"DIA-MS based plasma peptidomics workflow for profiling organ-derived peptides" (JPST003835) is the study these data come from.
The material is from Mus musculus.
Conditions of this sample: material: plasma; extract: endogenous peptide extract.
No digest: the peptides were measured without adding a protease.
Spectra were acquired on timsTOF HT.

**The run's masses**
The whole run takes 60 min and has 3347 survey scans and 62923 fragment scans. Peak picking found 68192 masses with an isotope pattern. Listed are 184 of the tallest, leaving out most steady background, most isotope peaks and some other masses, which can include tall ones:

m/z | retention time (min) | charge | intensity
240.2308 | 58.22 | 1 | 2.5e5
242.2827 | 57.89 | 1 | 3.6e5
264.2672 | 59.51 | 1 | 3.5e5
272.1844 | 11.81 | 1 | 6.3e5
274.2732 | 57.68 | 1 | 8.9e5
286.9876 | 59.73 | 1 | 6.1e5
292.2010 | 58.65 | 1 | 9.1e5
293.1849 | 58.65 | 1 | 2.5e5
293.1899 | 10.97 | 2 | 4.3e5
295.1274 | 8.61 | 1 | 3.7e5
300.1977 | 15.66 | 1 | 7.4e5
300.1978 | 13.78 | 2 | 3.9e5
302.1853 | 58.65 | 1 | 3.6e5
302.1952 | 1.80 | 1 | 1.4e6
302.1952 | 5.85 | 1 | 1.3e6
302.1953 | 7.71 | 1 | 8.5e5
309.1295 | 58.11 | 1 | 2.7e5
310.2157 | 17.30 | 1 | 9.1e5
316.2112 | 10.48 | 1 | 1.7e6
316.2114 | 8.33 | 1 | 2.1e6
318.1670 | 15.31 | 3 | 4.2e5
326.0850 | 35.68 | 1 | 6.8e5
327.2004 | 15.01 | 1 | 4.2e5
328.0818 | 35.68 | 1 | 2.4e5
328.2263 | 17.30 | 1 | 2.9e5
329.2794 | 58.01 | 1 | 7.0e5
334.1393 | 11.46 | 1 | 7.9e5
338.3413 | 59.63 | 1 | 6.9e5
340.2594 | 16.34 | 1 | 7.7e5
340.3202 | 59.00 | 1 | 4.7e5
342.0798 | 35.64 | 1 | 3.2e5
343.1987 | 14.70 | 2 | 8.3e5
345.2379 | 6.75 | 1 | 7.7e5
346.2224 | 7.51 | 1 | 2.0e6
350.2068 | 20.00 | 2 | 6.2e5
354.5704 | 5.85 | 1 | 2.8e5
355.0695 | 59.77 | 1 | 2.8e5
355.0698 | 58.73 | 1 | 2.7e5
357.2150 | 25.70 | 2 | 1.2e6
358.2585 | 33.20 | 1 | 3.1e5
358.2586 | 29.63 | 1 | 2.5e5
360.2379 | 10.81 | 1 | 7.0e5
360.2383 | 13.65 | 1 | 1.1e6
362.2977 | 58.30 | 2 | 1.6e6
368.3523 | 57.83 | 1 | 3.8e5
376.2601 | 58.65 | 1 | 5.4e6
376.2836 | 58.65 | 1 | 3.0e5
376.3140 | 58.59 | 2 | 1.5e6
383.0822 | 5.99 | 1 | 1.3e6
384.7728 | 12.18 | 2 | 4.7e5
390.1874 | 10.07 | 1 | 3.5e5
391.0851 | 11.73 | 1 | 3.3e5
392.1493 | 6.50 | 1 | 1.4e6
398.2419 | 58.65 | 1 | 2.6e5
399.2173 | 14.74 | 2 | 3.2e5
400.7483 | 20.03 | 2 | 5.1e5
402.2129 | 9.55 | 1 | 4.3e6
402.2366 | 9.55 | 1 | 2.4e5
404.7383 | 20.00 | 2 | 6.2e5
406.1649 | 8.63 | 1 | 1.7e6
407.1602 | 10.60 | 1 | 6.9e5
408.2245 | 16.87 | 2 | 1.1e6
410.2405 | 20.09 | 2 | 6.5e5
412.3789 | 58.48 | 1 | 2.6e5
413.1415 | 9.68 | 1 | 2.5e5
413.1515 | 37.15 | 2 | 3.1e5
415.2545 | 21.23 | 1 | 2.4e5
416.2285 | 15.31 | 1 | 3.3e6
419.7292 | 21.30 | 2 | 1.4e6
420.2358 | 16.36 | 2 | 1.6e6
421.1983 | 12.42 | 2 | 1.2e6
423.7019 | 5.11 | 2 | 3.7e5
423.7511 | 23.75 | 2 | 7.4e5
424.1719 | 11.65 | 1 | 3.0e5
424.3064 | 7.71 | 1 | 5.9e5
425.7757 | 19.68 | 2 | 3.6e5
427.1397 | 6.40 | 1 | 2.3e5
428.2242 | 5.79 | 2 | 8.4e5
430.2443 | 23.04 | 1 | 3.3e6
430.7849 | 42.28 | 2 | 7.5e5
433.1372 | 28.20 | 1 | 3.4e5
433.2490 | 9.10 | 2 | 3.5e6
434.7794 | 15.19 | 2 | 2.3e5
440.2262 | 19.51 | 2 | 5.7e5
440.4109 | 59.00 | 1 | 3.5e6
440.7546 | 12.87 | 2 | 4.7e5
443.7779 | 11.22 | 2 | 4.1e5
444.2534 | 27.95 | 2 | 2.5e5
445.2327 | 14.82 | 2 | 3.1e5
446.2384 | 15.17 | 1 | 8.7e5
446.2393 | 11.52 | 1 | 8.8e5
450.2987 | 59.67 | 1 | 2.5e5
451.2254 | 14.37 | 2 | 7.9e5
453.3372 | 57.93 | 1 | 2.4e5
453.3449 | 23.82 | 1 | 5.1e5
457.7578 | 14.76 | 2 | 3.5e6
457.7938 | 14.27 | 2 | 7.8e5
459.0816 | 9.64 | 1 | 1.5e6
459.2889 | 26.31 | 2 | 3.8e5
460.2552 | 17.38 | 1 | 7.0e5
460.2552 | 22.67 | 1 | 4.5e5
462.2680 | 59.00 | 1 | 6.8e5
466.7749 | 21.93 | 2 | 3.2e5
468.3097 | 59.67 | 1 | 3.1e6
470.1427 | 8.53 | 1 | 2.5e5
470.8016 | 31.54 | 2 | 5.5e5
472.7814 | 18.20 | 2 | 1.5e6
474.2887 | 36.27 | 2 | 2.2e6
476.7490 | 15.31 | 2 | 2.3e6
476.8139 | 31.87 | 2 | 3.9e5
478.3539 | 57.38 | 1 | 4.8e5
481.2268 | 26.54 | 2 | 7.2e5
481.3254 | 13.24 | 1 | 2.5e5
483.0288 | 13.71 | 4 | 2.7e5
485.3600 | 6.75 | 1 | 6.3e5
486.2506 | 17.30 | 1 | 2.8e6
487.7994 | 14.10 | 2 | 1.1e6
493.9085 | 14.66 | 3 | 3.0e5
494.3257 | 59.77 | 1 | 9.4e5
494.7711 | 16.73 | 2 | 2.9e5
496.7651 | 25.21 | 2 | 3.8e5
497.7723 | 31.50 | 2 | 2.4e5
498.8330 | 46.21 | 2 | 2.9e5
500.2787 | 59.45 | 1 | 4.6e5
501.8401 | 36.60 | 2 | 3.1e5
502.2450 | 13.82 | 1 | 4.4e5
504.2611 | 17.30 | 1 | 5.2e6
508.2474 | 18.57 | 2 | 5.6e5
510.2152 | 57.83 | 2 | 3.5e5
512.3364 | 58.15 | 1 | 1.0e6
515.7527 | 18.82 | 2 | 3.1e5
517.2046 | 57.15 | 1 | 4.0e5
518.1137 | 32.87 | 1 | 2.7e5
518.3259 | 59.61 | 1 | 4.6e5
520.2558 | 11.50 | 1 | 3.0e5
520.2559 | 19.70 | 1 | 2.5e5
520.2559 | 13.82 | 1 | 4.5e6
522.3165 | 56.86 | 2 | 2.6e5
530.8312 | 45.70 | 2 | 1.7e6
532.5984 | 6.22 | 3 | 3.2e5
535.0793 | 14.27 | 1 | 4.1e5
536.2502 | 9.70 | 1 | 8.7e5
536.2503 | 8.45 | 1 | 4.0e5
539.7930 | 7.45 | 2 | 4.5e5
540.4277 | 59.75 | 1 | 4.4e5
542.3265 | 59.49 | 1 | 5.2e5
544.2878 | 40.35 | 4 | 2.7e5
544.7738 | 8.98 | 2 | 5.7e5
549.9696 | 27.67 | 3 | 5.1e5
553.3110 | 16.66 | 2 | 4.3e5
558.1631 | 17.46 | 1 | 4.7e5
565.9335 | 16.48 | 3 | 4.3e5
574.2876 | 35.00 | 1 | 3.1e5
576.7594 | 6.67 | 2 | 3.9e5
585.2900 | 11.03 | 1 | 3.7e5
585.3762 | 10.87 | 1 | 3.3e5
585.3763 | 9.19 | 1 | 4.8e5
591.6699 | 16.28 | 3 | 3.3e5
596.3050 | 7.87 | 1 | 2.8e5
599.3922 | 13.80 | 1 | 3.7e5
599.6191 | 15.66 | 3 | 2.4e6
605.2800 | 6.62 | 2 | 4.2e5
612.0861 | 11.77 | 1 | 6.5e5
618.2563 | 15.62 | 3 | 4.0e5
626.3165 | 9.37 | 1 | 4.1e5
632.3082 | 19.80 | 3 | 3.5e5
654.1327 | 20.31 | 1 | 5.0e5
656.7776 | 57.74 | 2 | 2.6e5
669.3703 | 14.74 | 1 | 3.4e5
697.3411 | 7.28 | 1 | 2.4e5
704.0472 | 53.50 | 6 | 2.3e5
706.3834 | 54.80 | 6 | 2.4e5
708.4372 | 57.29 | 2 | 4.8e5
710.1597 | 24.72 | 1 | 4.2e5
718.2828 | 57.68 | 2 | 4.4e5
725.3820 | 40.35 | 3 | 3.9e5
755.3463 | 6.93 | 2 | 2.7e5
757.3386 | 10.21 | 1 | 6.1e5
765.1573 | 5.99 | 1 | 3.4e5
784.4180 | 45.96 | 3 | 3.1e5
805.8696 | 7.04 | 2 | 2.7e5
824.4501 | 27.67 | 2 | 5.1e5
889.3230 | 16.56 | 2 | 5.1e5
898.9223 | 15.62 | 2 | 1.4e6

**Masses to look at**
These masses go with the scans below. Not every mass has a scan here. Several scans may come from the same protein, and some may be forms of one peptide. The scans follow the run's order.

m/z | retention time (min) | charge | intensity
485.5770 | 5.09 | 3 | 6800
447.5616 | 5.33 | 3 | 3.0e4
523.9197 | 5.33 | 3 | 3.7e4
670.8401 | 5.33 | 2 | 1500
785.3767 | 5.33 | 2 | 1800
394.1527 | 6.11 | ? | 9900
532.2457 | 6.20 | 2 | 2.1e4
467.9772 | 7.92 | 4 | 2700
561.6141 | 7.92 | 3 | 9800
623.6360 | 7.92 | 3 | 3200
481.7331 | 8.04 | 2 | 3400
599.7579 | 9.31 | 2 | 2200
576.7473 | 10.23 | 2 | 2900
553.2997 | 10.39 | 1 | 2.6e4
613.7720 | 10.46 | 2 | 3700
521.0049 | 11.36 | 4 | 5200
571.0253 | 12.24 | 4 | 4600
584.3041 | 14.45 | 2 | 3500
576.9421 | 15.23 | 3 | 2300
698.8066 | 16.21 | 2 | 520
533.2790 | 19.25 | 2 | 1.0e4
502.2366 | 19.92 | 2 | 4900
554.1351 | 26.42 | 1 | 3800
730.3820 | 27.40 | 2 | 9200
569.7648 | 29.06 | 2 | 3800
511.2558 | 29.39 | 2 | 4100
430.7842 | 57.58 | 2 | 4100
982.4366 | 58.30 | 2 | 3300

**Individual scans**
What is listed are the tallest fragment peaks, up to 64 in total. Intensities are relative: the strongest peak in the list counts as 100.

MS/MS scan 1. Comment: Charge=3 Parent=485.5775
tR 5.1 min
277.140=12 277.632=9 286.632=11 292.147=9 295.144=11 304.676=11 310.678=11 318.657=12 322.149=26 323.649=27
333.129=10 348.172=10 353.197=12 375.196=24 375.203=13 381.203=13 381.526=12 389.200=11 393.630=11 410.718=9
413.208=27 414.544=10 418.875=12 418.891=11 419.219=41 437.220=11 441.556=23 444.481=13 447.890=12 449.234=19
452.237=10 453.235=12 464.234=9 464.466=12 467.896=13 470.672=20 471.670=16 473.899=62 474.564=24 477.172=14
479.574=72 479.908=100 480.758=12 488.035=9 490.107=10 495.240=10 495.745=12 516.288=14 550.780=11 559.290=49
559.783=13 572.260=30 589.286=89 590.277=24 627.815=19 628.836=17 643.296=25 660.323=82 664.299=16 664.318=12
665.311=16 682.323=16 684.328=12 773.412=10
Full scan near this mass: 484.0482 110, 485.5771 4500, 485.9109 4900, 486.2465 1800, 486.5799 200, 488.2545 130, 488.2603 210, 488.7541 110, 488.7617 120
Marked peaks:
| m/z | ion |
|---|---|
| 589.286 | y4 |
| 295.144 | y4 2+ |
| 660.323 | y5 +A |
| 773.412 | y6 +I |
| 495.240 | y8 2+ +SE |
| 559.290 | y9 2+ +K |
| 627.815 | y10 2+ +H |
| 277.140 | b5 2+ |
| 682.323 | b6 +E |
| 572.260 | y4-NH3 |
| 286.632 | y4-NH3 2+ |
| 643.296 | y5-NH3 |
| 322.149 | y5-NH3 2+ |
| 550.780 | y9-NH3 2+ |
| 664.299 | b6-H2O |
| 389.200 | b7-H2O 2+ |
| 479.574 | prec-H2O 3+ |
| 479.908 | prec-NH3 3+ |
| 495.745 | y8 2+ isotope |
Assignment: EAHKSEIAHRYN (confident)
From: Albumin (Alb, P07724)

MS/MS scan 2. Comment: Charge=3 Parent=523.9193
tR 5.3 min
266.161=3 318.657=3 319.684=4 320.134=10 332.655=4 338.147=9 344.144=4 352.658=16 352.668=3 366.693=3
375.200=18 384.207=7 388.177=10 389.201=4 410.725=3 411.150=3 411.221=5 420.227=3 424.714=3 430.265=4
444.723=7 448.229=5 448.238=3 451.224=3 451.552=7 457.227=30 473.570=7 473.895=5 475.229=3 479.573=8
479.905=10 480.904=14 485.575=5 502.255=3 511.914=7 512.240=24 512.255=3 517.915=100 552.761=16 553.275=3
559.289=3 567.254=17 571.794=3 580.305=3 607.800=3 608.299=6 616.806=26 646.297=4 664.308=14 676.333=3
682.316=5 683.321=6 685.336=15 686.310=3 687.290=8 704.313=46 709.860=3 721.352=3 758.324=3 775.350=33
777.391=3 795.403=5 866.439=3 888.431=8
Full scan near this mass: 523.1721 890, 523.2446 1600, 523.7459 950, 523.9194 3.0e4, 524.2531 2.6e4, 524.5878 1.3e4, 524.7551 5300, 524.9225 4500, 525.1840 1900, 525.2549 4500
Relative to scan 1, this peptide measures about 115.03 Da heavier. The peaks in common include that scan's b6. Shifted by that mass, divided by the ion's charge: that scan's y4 to 704.313 (y5 here), y4 2+ to 352.658 (y5 2+ here), y5 to 775.350 (y6 here), y6 to 888.431 (y7 here), y8 2+ to 552.761 (y9 2+ here).
Marked peaks:
| m/z | ion |
|---|---|
| 411.150 | y3 +YND |
| 567.254 | y4 +R |
| 704.313 | y5 +H |
| 352.658 | y5 2+ |
| 775.350 | y6 +A |
| 388.177 | y6 2+ |
| 888.431 | y7 +I |
| 444.723 | y7 2+ |
| 552.761 | y9 2+ +SE |
| 616.806 | y10 2+ +K |
| 685.336 | y11 2+ +H |
| 457.227 | y11 3+ |
| 480.904 | y12 3+ +A |
| 338.147 | b3 +EAH |
| 553.275 | b5 +KS |
| 682.316 | b6 +E |
| 795.403 | b7 +I |
| 866.439 | b8 +A |
| 502.255 | b9 2+ +H |
| 580.305 | b10 2+ +R |
| 686.310 | y5-H2O |
| 687.290 | y5-NH3 |
| 344.144 | y5-NH3 2+ |
| 758.324 | y6-NH3 |
| 607.800 | y10-H2O 2+ |
| 608.299 | y10-NH3 2+ |
| 676.333 | y11-H2O 2+ |
| 320.134 | b3-H2O |
| 448.229 | b4-H2O |
| 664.308 | b6-H2O |
| 332.655 | b6-H2O 2+ |
| 777.391 | b7-H2O |
| 389.201 | b7-H2O 2+ |
| 424.714 | b8-H2O 2+ |
| 571.794 | b10-NH3 2+ |
| 709.860 | b12-H2O 2+ |
| 517.915 | prec-H2O 3+ |
| 266.161 | internal-HK |
Assignment: EAHKSEIAHRYND (confident)
From: Albumin (Alb, P07724)

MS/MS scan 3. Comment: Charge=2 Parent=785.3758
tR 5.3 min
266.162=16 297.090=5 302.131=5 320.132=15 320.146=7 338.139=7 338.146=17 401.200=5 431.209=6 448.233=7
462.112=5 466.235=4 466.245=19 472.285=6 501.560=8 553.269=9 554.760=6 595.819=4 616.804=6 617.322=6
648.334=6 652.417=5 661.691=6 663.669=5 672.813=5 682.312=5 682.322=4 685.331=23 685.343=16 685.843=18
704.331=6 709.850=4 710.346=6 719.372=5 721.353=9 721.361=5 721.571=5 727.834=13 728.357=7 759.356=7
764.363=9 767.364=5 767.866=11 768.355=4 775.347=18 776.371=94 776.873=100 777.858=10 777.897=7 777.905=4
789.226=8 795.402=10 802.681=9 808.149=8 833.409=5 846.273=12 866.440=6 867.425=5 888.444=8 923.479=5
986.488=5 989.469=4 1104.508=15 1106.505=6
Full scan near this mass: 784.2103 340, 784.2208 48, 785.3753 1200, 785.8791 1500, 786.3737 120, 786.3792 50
Same neutral mass as scan 2, in a different charge state and at about the same time. Recurring here: that scan's b5, b6, b7, b8, y6, y7, y10 2+ and y11 2+.
Marked peaks:
| m/z | ion |
|---|---|
| 775.347 | y6 |
| 888.444 | y7 +I |
| 1104.508 | y9 +SE |
| 616.804 | y10 2+ +K |
| 685.331 | y11 2+ +H |
| 338.146 | b3 +EAH |
| 466.245 | b4 +K |
| 553.269 | b5 +S |
| 682.312 | b6 +E |
| 795.402 | b7 +I |
| 866.440 | b8 +A |
| 320.132 | b3-H2O |
| 448.233 | b4-H2O |
| 986.488 | b9-NH3 |
| 709.850 | b12-H2O 2+ |
| 710.346 | b12-NH3 2+ |
| 776.371 | prec-H2O 2+ |
| 776.873 | prec-NH3 2+ |
| 266.162 | internal-HK |
| 401.200 | internal-SEIA |
Assignment: EAHKSEIAHRYND (confident)
From: Albumin (Alb, P07724)

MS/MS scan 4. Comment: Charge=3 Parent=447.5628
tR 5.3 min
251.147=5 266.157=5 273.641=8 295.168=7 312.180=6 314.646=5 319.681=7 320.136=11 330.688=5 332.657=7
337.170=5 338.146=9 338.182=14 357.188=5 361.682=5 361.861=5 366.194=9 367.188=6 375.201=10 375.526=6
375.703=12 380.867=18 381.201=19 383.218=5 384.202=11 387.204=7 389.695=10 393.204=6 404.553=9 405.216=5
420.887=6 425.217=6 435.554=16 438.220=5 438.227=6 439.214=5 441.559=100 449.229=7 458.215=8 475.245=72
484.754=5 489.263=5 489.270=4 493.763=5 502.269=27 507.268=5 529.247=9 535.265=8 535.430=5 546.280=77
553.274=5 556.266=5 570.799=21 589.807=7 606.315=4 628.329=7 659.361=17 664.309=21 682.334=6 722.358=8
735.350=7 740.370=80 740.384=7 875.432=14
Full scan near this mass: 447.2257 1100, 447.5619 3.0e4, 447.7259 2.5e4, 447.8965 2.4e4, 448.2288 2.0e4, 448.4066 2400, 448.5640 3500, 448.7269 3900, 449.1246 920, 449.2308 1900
Against scan 1, the neutral mass is about 114.04 Da lighter. Shifted by that mass, divided by the ion's charge: scan 1's y4 to 475.245 (y3 here), y5 to 546.280 (y4 here), y6 to 659.361 (y5 here), y8 2+ to 438.220 (y7 2+ here), y9 2+ to 502.269 (y8 2+ here).
Marked peaks:
| m/z | ion |
|---|---|
| 338.182 | y2 +RY |
| 475.245 | y3 +H |
| 546.280 | y4 +A |
| 273.641 | y4 2+ |
| 659.361 | y5 +I |
| 875.432 | y7 +SE |
| 438.220 | y7 2+ |
| 502.269 | y8 2+ +K |
| 570.799 | y9 2+ +H |
| 380.867 | y9 3+ |
| 606.315 | y10 2+ +A |
| 338.146 | b3 +EAH |
| 553.274 | b5 +KS |
| 458.215 | y3-NH3 |
| 529.247 | y4-NH3 |
| 493.763 | y8-NH3 2+ |
| 320.136 | b3-H2O |
| 535.265 | b5-H2O |
| 664.309 | b6-H2O |
| 332.657 | b6-H2O 2+ |
| 389.695 | b7-NH3 2+ |
| 425.217 | b8-NH3 2+ |
| 441.559 | prec-H2O 3+ |
| 381.201 | y9 3+ isotope |
Assignment: EAHKSEIAHRY (confident)
From: Albumin (Alb, P07724)

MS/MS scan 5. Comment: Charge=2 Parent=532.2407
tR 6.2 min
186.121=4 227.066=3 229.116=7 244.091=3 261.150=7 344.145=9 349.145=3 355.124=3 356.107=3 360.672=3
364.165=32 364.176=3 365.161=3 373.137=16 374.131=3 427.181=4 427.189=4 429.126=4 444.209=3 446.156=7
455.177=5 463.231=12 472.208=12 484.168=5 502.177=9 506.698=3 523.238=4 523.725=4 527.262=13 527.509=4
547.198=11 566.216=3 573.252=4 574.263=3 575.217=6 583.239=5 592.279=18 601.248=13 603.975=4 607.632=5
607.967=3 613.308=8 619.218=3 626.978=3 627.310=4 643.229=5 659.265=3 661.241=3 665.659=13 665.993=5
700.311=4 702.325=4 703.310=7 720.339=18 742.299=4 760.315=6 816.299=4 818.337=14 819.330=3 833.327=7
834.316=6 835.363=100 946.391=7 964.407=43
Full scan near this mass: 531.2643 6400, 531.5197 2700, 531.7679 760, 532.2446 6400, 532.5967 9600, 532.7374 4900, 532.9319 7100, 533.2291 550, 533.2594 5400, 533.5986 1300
Marked peaks:
| m/z | ion |
|---|---|
| 364.165 | y3 +CKN |
| 463.231 | y4 +V |
| 592.279 | y5 +E |
| 720.339 | y6 +Q |
| 360.672 | y6 2+ |
| 835.363 | y7 +D |
| 964.407 | y8 +E |
| 229.116 | b2 +VE |
| 344.145 | b3 +D |
| 472.208 | b4 +Q |
| 601.248 | b5 +E |
| 700.311 | b6 +V |
| 574.263 | y5-H2O |
| 702.325 | y6-H2O |
| 703.310 | y6-NH3 |
| 818.337 | y7-NH3 |
| 946.391 | y8-H2O |
| 455.177 | b4-NH3 |
| 583.239 | b5-H2O |
| 444.209 | a4 |
| 573.252 | a5 |
| 523.238 | prec-H2O 2+ |
| 523.725 | prec-NH3 2+ |
| 244.091 | internal-DQ |
| 355.124 | internal-EDQ-H2O |
| 373.137 | internal-EDQ |
| 502.177 | internal-EDQE |
Assignment: VEDQEVCKN (confident)
From: Albumin (Alb, P07724)

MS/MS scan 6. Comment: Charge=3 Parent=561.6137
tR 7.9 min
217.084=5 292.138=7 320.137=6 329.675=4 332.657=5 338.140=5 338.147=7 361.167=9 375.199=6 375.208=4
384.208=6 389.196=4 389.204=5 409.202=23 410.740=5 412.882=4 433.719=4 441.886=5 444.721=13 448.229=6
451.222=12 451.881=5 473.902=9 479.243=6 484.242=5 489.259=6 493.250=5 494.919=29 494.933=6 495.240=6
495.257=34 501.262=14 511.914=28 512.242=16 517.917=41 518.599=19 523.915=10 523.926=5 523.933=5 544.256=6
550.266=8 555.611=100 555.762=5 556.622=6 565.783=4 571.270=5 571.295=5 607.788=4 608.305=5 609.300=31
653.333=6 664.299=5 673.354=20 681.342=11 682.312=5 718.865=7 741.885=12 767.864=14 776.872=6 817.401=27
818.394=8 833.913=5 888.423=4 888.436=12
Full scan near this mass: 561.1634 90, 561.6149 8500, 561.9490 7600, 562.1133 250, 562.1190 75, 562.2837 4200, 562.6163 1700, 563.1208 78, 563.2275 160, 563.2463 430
Relative to scan 3, this peptide measures about 113.08 Da heavier. Shared peaks include that scan's b3 and b6. Shifted by that mass, divided by the ion's charge: that scan's y6 to 888.436 (y7 here), y10 2+ to 673.354 (y11 2+ here), y11 2+ to 741.885 (y12 2+ here).
Marked peaks:
| m/z | ion |
|---|---|
| 361.167 | y3 +NDL |
| 817.401 | y6 +HRY |
| 409.202 | y6 2+ |
| 888.436 | y7 +A |
| 444.721 | y7 2+ |
| 501.262 | y8 2+ +I |
| 565.783 | y9 2+ +E |
| 609.300 | y10 2+ +S |
| 673.354 | y11 2+ +K |
| 741.885 | y12 2+ +H |
| 494.919 | y12 3+ |
| 518.599 | y13 3+ +A |
| 338.147 | b3 +EAH |
| 682.312 | b6 +KSE |
| 433.719 | b8 2+ +IA |
| 718.865 | b12 2+ |
| 320.137 | b3-H2O |
| 448.229 | b4-H2O |
| 664.299 | b6-H2O |
| 332.657 | b6-H2O 2+ |
| 389.196 | b7-H2O 2+ |
| 493.250 | b9-H2O 2+ |
| 571.295 | b10-H2O 2+ |
| 767.864 | b13-NH3 2+ |
| 555.611 | prec-H2O 3+ |
| 217.084 | internal-SE |
| 495.257 | y12 3+ isotope |
Assignment: EAHKSEIAHRYNDL (confident)
From: Albumin (Alb, P07724)

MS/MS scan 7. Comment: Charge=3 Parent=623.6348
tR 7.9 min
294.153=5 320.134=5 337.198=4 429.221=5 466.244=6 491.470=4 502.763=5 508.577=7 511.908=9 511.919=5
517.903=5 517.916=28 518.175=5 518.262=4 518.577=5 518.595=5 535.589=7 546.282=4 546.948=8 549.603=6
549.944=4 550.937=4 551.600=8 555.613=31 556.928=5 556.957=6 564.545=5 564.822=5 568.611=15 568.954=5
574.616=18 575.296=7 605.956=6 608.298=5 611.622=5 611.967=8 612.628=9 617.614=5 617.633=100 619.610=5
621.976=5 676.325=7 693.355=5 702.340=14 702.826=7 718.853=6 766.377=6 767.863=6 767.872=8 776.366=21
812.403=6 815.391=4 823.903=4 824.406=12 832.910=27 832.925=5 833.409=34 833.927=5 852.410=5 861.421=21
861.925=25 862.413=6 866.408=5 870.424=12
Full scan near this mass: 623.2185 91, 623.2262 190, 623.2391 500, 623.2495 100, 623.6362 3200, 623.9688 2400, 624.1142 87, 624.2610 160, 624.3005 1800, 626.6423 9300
Against scan 6, this peptide measures about 186.06 Da heavier. The peaks in common include scan 6's b12 2+. Moved by the same mass, divided by the ion's charge: scan 6's y10 2+ to 702.340 (y12 2+ here), y11 2+ to 766.377 (y13 2+ here).
Marked peaks:
| m/z | ion |
|---|---|
| 866.408 | y7 |
| 702.340 | y12 2+ |
| 766.377 | y13 2+ +K |
| 870.424 | y15 2+ +AH |
| 466.244 | b4 |
| 718.853 | b12 2+ |
| 776.366 | b13 2+ +D |
| 832.910 | b14 2+ +L |
| 861.421 | b15 2+ +G |
| 861.925 | y15-NH3 2+ |
| 320.134 | b3-H2O |
| 767.863 | b13-NH3 2+ |
| 823.903 | b14-H2O 2+ |
| 824.406 | b14-NH3 2+ |
| 852.410 | b15-H2O 2+ |
| 617.633 | prec-H2O 3+ |
| 337.198 | internal-AHK |
| 833.409 | b14 2+ isotope |
Assignment: EAHKSEIAHRYNDLGE (confident)
From: Albumin (Alb, P07724)

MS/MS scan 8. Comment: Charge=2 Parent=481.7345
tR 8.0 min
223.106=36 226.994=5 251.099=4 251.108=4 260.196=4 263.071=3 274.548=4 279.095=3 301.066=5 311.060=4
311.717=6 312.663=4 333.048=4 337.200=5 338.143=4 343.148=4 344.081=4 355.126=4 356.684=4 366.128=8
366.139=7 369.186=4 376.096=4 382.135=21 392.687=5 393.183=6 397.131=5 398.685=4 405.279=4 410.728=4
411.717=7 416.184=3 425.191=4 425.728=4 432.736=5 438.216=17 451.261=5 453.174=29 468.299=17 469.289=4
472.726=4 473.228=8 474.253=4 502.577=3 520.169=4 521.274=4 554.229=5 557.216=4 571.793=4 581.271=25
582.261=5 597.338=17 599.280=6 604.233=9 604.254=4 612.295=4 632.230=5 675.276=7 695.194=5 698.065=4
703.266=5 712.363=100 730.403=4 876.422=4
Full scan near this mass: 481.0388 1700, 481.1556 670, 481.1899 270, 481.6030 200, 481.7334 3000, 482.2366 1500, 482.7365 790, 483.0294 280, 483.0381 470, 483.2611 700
Marked peaks:
| m/z | ion |
|---|---|
| 260.196 | y2 +KL |
| 468.299 | y4 +HA |
| 597.338 | y5 +E |
| 712.363 | y6 +D |
| 356.684 | y6 2+ |
| 438.216 | y7 2+ +Y |
| 251.099 | b2 +SY |
| 366.128 | b3 +D |
| 632.230 | b5 +EH |
| 703.266 | b6 +A |
| 416.184 | b7 2+ +K |
| 451.261 | y4-NH3 |
| 223.106 | a2 |
| 604.233 | a5 |
| 675.276 | a6 |
| 472.726 | prec-H2O 2+ |
| 279.095 | internal-YD |
| 337.200 | internal-HAK |
| 338.143 | internal-EHA |
| 382.135 | internal-DEH |
| 453.174 | internal-DEHA |
Assignment: SYDEHAKL (confident)
From: Albumin (Alb, P07724)

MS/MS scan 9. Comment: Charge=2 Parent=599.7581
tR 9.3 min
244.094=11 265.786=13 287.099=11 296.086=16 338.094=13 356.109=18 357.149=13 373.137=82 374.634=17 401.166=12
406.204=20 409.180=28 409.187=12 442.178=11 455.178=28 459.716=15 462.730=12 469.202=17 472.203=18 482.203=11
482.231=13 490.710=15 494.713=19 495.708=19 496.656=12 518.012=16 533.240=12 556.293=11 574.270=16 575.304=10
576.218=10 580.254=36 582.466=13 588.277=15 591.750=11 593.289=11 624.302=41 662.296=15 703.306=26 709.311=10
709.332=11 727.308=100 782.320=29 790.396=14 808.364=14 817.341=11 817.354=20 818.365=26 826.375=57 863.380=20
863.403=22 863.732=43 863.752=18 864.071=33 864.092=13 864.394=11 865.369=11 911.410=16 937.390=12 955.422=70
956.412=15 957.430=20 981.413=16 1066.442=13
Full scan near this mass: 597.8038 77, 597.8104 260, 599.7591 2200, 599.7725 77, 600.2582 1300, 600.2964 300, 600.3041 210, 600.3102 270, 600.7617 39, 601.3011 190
Marked peaks:
| m/z | ion |
|---|---|
| 624.302 | y5 |
| 727.308 | y6 +C |
| 826.375 | y7 +V |
| 955.422 | y8 +E |
| 244.094 | b2 +DQ |
| 373.137 | b3 +E |
| 472.203 | b4 +V |
| 703.306 | b6 +CK |
| 817.354 | b7 +N |
| 409.180 | b7 2+ |
| 490.710 | b8 2+ +Y |
| 709.311 | y6-H2O |
| 808.364 | y7-H2O |
| 469.202 | y8-H2O 2+ |
| 1066.442 | y9-NH3 |
| 533.240 | y9-H2O 2+ |
| 356.109 | b3-NH3 |
| 455.178 | b4-NH3 |
| 482.203 | b8-NH3 2+ |
Assignment: DQEVCKNYAE (confident)
From: Albumin (Alb, P07724)

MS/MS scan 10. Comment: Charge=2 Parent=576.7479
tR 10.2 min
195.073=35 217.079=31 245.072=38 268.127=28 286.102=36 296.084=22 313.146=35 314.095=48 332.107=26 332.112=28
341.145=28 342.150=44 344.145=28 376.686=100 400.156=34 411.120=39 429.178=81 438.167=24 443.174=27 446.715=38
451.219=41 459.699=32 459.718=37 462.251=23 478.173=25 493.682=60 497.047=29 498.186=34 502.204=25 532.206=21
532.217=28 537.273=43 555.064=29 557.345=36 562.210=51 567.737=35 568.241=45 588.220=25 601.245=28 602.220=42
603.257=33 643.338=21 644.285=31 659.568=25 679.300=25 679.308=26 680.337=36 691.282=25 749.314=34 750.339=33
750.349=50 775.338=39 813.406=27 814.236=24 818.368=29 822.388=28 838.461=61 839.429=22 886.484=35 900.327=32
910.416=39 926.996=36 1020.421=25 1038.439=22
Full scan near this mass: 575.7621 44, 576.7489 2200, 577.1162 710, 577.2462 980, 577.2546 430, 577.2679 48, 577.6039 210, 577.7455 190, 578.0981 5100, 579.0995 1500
Marked peaks:
| m/z | ion |
|---|---|
| 462.251 | y4 |
| 679.308 | y6 +NC |
| 750.349 | y7 +A |
| 245.072 | b2 +DE |
| 332.107 | b3 +S |
| 588.220 | b6 +AAN |
| 1020.421 | y10-NH3 |
| 314.095 | b3-H2O |
| 217.079 | a2 |
| 567.737 | prec-H2O 2+ |
| 568.241 | prec-H2O 2+ isotope |
Assignment: DESAANCDKSL (probable)
From: Albumin (Alb, P07724)

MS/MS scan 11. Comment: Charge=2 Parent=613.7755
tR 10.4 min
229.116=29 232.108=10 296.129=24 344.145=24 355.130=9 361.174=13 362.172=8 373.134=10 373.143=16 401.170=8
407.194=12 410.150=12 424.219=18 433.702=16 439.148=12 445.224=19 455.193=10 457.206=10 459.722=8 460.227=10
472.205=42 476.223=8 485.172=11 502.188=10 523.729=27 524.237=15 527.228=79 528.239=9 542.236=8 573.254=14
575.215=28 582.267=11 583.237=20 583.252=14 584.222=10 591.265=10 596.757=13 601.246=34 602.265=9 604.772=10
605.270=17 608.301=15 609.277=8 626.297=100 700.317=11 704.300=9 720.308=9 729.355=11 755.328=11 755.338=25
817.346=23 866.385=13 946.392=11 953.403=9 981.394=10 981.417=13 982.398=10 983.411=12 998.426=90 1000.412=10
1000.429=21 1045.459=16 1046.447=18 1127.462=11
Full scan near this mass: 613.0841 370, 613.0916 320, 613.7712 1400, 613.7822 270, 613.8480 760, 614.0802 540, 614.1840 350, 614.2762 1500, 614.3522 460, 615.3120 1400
Against scan 5, this peptide measures about 163.07 Da heavier. Recurring here: that scan's b2, b3, b4, b5 and b6. Moved by the same mass: scan 5's y3 to 527.228 (y4 here), y4 to 626.297 (y5 here), y5 to 755.338 (y6 here), y7 to 998.426 (y8 here), y8 to 1127.462 (y9 here).
Marked peaks:
| m/z | ion |
|---|---|
| 424.219 | y3 +KNY |
| 527.228 | y4 +C |
| 626.297 | y5 +V |
| 755.338 | y6 +E |
| 998.426 | y8 +DQ |
| 1127.462 | y9 +E |
| 229.116 | b2 +VE |
| 344.145 | b3 +D |
| 472.205 | b4 +Q |
| 601.246 | b5 +E |
| 700.317 | b6 +V |
| 1045.459 | b9 +CKN |
| 407.194 | y3-NH3 |
| 981.394 | y8-NH3 |
| 583.237 | b5-H2O |
| 584.222 | b5-NH3 |
| 457.206 | b8-H2O 2+ |
| 573.254 | a5 |
| 604.772 | prec-H2O 2+ |
| 373.134 | internal-EDQ |
| 445.224 | internal-VCKN |
| 982.398 | y8-NH3 isotope |
Assignment: VEDQEVCKNY (confident)
From: Albumin (Alb, P07724)

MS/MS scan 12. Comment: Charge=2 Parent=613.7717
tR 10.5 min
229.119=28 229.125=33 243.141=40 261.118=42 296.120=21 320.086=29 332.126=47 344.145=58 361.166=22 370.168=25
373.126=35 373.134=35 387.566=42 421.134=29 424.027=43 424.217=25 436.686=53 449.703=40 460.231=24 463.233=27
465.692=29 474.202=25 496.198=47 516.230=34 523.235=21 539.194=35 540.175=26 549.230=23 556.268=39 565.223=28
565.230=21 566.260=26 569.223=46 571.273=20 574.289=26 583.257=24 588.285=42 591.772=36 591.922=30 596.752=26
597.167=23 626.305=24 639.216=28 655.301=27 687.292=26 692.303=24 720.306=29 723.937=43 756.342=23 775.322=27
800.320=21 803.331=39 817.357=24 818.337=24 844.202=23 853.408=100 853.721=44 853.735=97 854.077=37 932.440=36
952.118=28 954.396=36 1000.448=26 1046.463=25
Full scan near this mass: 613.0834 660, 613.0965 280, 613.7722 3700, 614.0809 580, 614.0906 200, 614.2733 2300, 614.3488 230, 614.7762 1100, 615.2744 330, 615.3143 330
Same precursor as scan 11 and at about the same time. The peaks in common include scan 11's b2, b3, y3 and y5.
Marked peaks:
| m/z | ion |
|---|---|
| 296.120 | y2 +NY |
| 424.217 | y3 +K |
| 626.305 | y5 +VC |
| 229.119 | b2 +VE |
| 344.145 | b3 +D |
| 803.331 | b7 |
| 523.235 | b9 2+ +KN |
Assignment: VEDQEVCKNY (probable)
From: Albumin (Alb, P07724)

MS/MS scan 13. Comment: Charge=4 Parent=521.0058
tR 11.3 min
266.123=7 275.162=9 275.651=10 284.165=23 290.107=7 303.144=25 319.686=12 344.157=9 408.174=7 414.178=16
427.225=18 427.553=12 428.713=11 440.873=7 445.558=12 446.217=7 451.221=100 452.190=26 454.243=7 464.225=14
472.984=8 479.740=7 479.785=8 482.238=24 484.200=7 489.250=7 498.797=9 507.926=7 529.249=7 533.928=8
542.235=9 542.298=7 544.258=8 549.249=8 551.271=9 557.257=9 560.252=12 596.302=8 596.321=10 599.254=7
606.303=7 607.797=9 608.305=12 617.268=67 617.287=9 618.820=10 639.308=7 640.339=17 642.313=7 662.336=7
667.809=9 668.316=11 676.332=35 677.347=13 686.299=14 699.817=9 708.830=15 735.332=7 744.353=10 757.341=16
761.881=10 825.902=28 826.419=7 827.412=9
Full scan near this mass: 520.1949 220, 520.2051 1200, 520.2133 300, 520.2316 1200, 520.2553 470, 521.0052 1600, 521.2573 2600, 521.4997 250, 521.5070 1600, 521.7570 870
Marked peaks:
| m/z | ion |
|---|---|
| 303.144 | y2 +HF |
| 560.252 | y4 +EQ |
| 617.268 | y5 +G |
| 533.928 | y13 3+ |
| 482.238 | b4 |
| 618.820 | b10 2+ |
| 676.332 | b11 2+ +D |
| 451.221 | b11 3+ |
| 507.926 | b13 3+ +LG |
| 825.902 | b14 2+ +E |
| 639.308 | b16 3+ +QH |
| 414.178 | y3-NH3 |
| 542.235 | y4-H2O |
| 599.254 | y5-H2O |
| 699.817 | y11-NH3 2+ |
| 735.332 | y12-NH3 2+ |
| 464.225 | b4-H2O |
| 667.809 | b11-NH3 2+ |
| 454.243 | a4 |
| 266.123 | internal-QH |
| 452.190 | internal-GEQH |
| 668.316 | b11-NH3 2+ isotope |
Assignment: HKSEIAHRYNDLGEQHF (confident)
From: Albumin (Alb, P07724)

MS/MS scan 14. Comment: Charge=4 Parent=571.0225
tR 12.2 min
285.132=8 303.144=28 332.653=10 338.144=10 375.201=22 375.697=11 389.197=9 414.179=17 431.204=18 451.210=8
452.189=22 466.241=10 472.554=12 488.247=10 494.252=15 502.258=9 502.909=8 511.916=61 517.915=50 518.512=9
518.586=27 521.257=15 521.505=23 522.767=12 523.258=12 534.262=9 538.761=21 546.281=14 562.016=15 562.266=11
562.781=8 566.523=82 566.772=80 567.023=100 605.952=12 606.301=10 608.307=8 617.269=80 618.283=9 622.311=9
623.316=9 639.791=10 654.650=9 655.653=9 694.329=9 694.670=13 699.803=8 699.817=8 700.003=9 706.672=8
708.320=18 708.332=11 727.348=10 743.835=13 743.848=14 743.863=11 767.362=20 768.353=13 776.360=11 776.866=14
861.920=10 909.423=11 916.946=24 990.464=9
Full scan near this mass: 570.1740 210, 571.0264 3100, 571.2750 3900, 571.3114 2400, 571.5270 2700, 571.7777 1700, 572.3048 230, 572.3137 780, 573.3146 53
Relative to scan 13, this peptide measures about 200.07 Da heavier. Shared peaks include scan 13's y2 and y5. Moved by the same mass, divided by the ion's charge: that scan's b11 2+ to 776.360 (b13 2+ here), b11 3+ to 517.915 (b13 3+ here).
Marked peaks:
| m/z | ion |
|---|---|
| 303.144 | y2 +HF |
| 431.204 | y3 +Q |
| 617.269 | y5 +GE |
| 639.791 | y10 2+ |
| 708.332 | y11 2+ +H |
| 472.554 | y11 3+ |
| 743.848 | y12 2+ +A |
| 605.952 | y15 3+ +SEI |
| 694.329 | y17 3+ +HK |
| 538.761 | y18 4+ +A |
| 338.144 | b3 +EAH |
| 466.241 | b4 +K |
| 502.258 | b9 2+ |
| 776.360 | b13 2+ |
| 517.915 | b13 3+ |
| 414.179 | y3-NH3 |
| 699.817 | y11-NH3 2+ |
| 332.653 | b6-H2O 2+ |
| 389.197 | b7-H2O 2+ |
| 767.362 | b13-H2O 2+ |
| 916.946 | b16-H2O 2+ |
| 566.523 | prec-H2O 4+ |
| 566.772 | prec-NH3 4+ |
| 452.189 | internal-GEQH |
| 567.023 | prec-NH3 4+ isotope |
| 776.866 | b13 2+ isotope |
Assignment: EAHKSEIAHRYNDLGEQHF (confident)
From: Albumin (Alb, P07724)

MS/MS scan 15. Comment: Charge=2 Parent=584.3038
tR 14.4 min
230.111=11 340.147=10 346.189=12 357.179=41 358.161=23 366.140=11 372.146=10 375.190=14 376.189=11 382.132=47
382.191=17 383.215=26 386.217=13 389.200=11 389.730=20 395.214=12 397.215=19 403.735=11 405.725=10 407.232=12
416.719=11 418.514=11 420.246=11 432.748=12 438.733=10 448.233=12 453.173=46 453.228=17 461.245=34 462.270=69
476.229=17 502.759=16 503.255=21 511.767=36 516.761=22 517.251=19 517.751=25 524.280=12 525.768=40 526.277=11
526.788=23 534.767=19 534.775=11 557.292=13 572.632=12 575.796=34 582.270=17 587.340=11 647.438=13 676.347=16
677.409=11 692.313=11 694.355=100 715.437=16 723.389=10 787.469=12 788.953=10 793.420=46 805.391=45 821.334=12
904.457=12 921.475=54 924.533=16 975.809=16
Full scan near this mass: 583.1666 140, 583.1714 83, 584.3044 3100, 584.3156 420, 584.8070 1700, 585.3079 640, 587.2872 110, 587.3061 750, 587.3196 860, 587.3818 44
Marked peaks:
| m/z | ion |
|---|---|
| 375.190 | y3 +QEV |
| 587.340 | y5 +LV |
| 715.437 | y6 +K |
| 462.270 | y8 2+ +HA |
| 526.788 | y9 2+ +E |
| 382.132 | b3 +DEH |
| 453.173 | b4 +A |
| 694.355 | b6 +KL |
| 793.420 | b7 +V |
| 397.215 | b7 2+ |
| 921.475 | b8 +Q |
| 461.245 | b8 2+ |
| 525.768 | b9 2+ +E |
| 357.179 | y3-H2O |
| 358.161 | y3-NH3 |
| 676.347 | b6-H2O |
| 904.457 | b8-NH3 |
| 516.761 | b9-H2O 2+ |
| 517.251 | b9-NH3 2+ |
| 575.796 | prec-NH3 2+ |
Assignment: DEHAKLVQEV (confident)
From: Albumin (Alb, P07724)

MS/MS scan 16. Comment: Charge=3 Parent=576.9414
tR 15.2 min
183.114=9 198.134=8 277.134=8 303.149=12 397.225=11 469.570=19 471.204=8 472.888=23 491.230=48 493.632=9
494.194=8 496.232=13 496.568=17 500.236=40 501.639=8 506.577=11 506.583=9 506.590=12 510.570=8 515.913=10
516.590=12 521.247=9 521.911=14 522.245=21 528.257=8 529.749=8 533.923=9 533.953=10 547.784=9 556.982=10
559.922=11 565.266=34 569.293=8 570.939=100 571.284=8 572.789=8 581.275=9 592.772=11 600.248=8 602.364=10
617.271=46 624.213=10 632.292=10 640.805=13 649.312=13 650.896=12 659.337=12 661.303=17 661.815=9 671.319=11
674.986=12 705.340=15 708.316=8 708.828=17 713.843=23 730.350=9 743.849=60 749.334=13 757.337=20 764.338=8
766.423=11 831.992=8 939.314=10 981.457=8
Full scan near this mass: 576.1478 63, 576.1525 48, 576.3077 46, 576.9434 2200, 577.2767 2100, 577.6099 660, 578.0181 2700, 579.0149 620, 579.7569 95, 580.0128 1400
Compared with scan 13, this peptide measures about 352.19 Da lighter. Shared peaks include scan 13's y2 and y5. Shifted by that mass, divided by the ion's charge: scan 13's b11 2+ to 500.236 (b8 2+ here).
Marked peaks:
| m/z | ion |
|---|---|
| 303.149 | y2 +HF |
| 617.271 | y5 +GEQ |
| 730.350 | y6 +L |
| 708.316 | y11 2+ |
| 743.849 | y12 2+ +A |
| 496.232 | y12 3+ |
| 500.236 | b8 2+ |
| 713.843 | b12 2+ |
| 600.248 | y5-NH3 |
| 471.204 | y8-H2O 2+ |
| 981.457 | b8-H2O |
| 491.230 | b8-H2O 2+ |
| 547.784 | b9-H2O 2+ |
| 640.805 | b11-H2O 2+ |
| 705.340 | b12-NH3 2+ |
| 570.939 | prec-H2O 3+ |
| 496.568 | y12 3+ isotope |
Assignment: EIAHRYNDLGEQHF (probable)
From: Albumin (Alb, P07724)

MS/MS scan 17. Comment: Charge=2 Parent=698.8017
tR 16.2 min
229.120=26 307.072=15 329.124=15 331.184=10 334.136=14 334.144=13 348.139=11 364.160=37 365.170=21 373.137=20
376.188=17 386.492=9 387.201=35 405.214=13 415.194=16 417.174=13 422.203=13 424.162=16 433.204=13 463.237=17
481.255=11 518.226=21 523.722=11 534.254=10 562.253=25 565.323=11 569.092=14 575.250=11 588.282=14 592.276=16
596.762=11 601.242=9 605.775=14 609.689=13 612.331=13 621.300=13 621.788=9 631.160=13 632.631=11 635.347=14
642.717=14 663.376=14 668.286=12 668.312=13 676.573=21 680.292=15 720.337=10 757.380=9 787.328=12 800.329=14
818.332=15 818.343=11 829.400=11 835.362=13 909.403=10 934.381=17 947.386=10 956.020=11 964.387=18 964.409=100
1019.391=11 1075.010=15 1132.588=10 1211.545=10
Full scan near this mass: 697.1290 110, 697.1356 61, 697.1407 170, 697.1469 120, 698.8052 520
Relative to scan 5, this peptide measures about 333.12 Da heavier. The peaks in common include scan 5's y3, y4, y5, y6, y7 and y8. Moved by the same mass: scan 5's b5 to 934.381 (b8 here).
Marked peaks:
| m/z | ion |
|---|---|
| 364.160 | y3 +CKN |
| 463.237 | y4 +V |
| 592.276 | y5 +E |
| 720.337 | y6 +Q |
| 835.362 | y7 +D |
| 964.409 | y8 +E |
| 605.775 | y10 2+ +FV |
| 334.144 | b3 +ADF |
| 433.204 | b4 +V |
| 562.253 | b5 +E |
| 934.381 | b8 +DQE |
| 575.250 | y5-NH3 |
| 818.332 | y7-NH3 |
| 947.386 | y8-NH3 |
| 523.722 | y9-NH3 2+ |
| 596.762 | y10-H2O 2+ |
| 415.194 | b4-H2O |
| 787.328 | b7-H2O |
| 405.214 | a4 |
| 534.254 | a5 |
| 373.137 | internal-EDQ |
| 376.188 | internal-FVE |
Assignment: ADFVEDQEVCKN (probable)
From: Albumin (Alb, P07724)

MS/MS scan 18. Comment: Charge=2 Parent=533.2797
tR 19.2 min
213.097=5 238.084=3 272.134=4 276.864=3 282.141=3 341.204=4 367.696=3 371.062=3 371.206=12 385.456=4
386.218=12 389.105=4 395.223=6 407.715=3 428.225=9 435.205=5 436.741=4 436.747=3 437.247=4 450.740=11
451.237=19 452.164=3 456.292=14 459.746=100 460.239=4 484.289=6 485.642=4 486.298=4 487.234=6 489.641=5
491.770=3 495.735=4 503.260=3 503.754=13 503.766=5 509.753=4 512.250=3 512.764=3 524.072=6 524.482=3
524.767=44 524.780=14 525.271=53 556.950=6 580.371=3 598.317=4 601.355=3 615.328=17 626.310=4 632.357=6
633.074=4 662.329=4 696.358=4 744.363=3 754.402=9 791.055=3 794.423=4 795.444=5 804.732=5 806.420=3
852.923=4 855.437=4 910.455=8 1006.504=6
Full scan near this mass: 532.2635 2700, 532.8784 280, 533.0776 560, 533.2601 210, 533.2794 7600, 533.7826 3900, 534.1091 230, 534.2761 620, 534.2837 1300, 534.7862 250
Marked peaks:
| m/z | ion |
|---|---|
| 794.423 | y6 |
| 272.134 | b2 +RD |
| 371.206 | b3 +V |
| 484.289 | b4 +I |
| 615.328 | b5 +M |
| 386.218 | b6 2+ +R |
| 450.740 | b7 2+ +E |
| 754.402 | b6-NH3 |
| 456.292 | a4 |
| 524.767 | prec-NH3 2+ |
| 525.271 | prec-NH3 2+ isotope |
Assignment: RDVIMREF (confident)
From: Eukaryotic initiation factor 4A-I (Eif4a1, P60843) (or a close relative)

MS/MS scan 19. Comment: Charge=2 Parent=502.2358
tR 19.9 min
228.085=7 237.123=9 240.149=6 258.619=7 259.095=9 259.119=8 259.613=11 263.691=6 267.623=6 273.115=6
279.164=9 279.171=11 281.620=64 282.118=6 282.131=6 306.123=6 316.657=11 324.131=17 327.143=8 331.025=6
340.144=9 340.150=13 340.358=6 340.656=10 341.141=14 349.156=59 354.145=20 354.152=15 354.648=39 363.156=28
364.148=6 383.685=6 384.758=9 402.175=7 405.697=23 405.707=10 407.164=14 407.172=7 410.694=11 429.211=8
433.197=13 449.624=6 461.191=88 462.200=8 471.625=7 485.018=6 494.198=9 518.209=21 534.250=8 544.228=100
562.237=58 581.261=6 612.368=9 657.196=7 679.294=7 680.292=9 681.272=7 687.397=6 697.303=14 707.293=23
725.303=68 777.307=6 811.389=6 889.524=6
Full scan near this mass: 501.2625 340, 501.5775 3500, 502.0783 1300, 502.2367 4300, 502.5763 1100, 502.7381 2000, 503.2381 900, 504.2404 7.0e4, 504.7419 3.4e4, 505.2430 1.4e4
Marked peaks:
| m/z | ion |
|---|---|
| 279.171 | y2 +LF |
| 324.131 | b3 +HGE |
| 461.191 | b4 +H |
| 562.237 | b5 +T |
| 281.620 | b5 2+ |
| 725.303 | b6 +Y |
| 363.156 | b6 2+ |
| 306.123 | b3-H2O |
| 544.228 | b5-H2O |
| 707.293 | b6-H2O |
| 354.145 | b6-H2O 2+ |
| 410.694 | b7-H2O 2+ |
| 433.197 | a4 |
| 697.303 | a6 |
| 402.175 | internal-HTY |
Assignment: HGEHTYLF (probable)
From: Negative elongation factor D (Nelfcd, Q922L6)

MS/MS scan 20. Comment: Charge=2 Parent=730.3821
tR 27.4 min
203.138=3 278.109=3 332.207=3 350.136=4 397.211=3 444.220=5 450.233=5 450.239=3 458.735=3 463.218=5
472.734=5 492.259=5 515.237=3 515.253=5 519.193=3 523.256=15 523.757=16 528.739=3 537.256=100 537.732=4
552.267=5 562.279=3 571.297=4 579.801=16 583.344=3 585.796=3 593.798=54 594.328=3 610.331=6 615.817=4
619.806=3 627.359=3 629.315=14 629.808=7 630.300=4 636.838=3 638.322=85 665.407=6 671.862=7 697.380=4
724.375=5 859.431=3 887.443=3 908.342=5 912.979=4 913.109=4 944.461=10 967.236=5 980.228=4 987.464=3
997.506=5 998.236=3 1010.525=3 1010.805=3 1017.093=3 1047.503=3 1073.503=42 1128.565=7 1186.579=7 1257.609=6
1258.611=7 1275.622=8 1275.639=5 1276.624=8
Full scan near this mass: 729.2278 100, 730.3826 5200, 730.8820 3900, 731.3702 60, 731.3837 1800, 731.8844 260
Marked peaks:
| m/z | ion |
|---|---|
| 203.138 | y2 +LA |
| 552.267 | y5 +YGE |
| 1275.639 | y11 |
| 638.322 | y11 2+ |
| 665.407 | b6 |
| 1128.565 | b10 |
| 1257.609 | b11 +E |
| 629.315 | b11 2+ |
| 1047.503 | y9-NH3 |
| 523.757 | y9-H2O 2+ |
| 1258.611 | y11-NH3 |
| 629.808 | y11-NH3 2+ |
| 350.136 | internal-YGE |
| 463.218 | internal-YGEL |
| 610.331 | internal-PNLRE |
| 724.375 | internal-PNLREN |
Assignment: AIPNLRENYGELA (probable)
From: Albumin (Alb, P07724)

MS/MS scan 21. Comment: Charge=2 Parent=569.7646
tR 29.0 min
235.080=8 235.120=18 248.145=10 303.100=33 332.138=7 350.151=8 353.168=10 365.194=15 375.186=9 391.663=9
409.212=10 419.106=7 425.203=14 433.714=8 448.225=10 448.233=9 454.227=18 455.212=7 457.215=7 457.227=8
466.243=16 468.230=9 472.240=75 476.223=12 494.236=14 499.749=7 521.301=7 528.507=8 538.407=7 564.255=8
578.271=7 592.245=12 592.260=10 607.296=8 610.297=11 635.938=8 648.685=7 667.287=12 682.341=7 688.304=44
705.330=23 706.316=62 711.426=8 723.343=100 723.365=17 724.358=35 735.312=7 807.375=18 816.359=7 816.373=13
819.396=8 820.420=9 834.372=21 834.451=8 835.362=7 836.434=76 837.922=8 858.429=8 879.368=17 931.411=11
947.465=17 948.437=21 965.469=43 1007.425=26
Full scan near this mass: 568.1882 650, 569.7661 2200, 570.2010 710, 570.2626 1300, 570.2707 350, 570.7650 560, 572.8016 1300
Marked peaks:
| m/z | ion |
|---|---|
| 375.186 | y3 +DQL |
| 472.240 | y4 +P |
| 723.343 | y6 +NH |
| 836.434 | y7 +I |
| 965.469 | y8 +E |
| 303.100 | b2 +[Acetyl]-ME |
| 667.287 | b5 +INH |
| 879.368 | b7 +PD |
| 1007.425 | b8 +Q |
| 454.227 | y4-H2O |
| 455.212 | y4-NH3 |
| 705.330 | y6-H2O |
| 706.316 | y6-NH3 |
| 353.168 | y6-H2O 2+ |
| 819.396 | y7-NH3 |
| 947.465 | y8-H2O |
| 948.437 | y8-NH3 |
| 235.120 | internal-HP |
| 365.194 | internal-INH |
| 494.236 | internal-EINH |
Assignment: [Acetyl]-MEINHPDQL (confident)
From: Beta-taxilin (Txlnb, Q8VBT1)

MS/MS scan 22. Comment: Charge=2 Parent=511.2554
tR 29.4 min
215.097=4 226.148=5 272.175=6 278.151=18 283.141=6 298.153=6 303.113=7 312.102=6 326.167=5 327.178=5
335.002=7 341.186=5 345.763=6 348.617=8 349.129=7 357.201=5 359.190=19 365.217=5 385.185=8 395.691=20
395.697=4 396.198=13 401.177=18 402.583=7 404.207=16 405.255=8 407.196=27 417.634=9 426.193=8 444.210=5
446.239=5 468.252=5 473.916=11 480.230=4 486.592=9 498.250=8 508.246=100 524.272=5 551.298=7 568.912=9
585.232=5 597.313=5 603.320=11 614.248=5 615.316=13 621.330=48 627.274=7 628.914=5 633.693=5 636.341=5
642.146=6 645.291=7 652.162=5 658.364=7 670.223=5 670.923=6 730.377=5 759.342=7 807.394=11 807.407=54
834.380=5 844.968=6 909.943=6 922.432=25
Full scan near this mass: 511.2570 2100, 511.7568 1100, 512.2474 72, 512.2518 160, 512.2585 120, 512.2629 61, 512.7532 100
Marked peaks:
| m/z | ion |
|---|---|
| 278.151 | y2 +KM |
| 407.196 | y3 +E |
| 508.246 | y4 +T |
| 621.330 | y5 +L |
| 807.407 | y6 +W |
| 404.207 | y6 2+ |
| 922.432 | y7 +D |
| 401.177 | b3 +VDW |
| 615.316 | b5 +LT |
| 603.320 | y5-H2O |
| 395.691 | y6-NH3 2+ |
| 597.313 | b5-H2O |
| 359.190 | internal-TEK |
Assignment: VDWLTEKM (confident)
From: Eukaryotic initiation factor 4A-I (Eif4a1, P60843) (or a close relative)

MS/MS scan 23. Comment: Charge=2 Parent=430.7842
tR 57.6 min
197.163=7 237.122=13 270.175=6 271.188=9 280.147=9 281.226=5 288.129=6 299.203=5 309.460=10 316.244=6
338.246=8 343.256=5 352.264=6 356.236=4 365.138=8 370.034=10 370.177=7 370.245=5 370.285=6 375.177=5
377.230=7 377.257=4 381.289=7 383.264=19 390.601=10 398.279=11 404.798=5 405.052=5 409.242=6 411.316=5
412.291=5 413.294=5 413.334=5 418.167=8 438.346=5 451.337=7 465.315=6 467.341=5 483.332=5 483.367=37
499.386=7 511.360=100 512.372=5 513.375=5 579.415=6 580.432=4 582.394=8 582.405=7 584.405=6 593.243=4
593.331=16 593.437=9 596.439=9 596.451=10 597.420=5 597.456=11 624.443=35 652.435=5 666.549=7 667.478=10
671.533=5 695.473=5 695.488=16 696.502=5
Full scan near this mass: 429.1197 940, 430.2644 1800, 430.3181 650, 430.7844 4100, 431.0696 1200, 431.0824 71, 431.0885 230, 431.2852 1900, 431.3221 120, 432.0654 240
Marked peaks:
| m/z | ion |
|---|---|
| 237.122 | y2 +AF |
| 299.203 | b3 +KGL |
| 398.279 | b4 +V |
| 511.360 | b5 +L |
| 624.443 | b6 +I |
| 695.488 | b7 +A |
| 483.367 | a5 |
| 596.451 | a6 |
| 383.264 | internal-GLVL |
Assignment: KGLVLIAF (likely)
From: Albumin (Alb, P07724), if the peptide is right

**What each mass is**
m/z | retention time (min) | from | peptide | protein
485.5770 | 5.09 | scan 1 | EAHKSEIAHRYN | Alb
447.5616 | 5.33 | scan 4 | EAHKSEIAHRY | Alb
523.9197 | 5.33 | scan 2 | EAHKSEIAHRYND | Alb
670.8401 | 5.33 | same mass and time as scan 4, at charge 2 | EAHKSEIAHRY | Alb
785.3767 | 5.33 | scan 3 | EAHKSEIAHRYND | Alb
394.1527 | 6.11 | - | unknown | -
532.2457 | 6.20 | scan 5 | VEDQEVCKN | Alb
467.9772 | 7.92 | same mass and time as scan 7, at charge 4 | EAHKSEIAHRYNDLGE | Alb
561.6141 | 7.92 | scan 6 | EAHKSEIAHRYNDL | Alb
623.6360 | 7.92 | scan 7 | EAHKSEIAHRYNDLGE | Alb
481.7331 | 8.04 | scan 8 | SYDEHAKL | Alb
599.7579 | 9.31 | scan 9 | DQEVCKNYAE | Alb
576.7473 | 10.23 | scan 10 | DESAANCDKSL | Alb
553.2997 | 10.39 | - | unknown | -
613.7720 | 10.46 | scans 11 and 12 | VEDQEVCKNY | Alb
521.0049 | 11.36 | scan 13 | HKSEIAHRYNDLGEQHF | Alb
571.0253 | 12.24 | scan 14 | EAHKSEIAHRYNDLGEQHF | Alb
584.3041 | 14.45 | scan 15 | DEHAKLVQEV | Alb
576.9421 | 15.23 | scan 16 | EIAHRYNDLGEQHF | Alb
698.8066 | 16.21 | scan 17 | ADFVEDQEVCKN | Alb
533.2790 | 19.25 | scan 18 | RDVIMREF | Eif4a1 (or a close relative)
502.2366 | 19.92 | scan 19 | HGEHTYLF | Nelfcd
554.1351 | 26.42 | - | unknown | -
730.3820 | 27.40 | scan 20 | AIPNLRENYGELA | Alb
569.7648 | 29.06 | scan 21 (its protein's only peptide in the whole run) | [Acetyl]-MEINHPDQL | Txlnb (rests on one peptide)
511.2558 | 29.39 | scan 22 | VDWLTEKM | Eif4a1 (or a close relative)
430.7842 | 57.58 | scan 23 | KGLVLIAF (uncertain) | Alb, if the peptide is right
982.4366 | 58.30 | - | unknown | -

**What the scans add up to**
- Scans 1, 2, 3, 4, 5, 6, 7, 8, 9, 10, 11, 12, 13, 14, 15, 16, 17 and 20: 16 peptides of Albumin (Alb, P07724). These scans cover residues 25-43, 59-70, 80-90, 100-112 and 331-345 of its 608 residues. Scan 23 may belong here too.
- Scans 18 and 22: 2 peptides of Eukaryotic initiation factor 4A-I (Eif4a1, P60843). These scans cover residues 285-292 and 311-318 of its 406 residues. Each could also come from a close relative.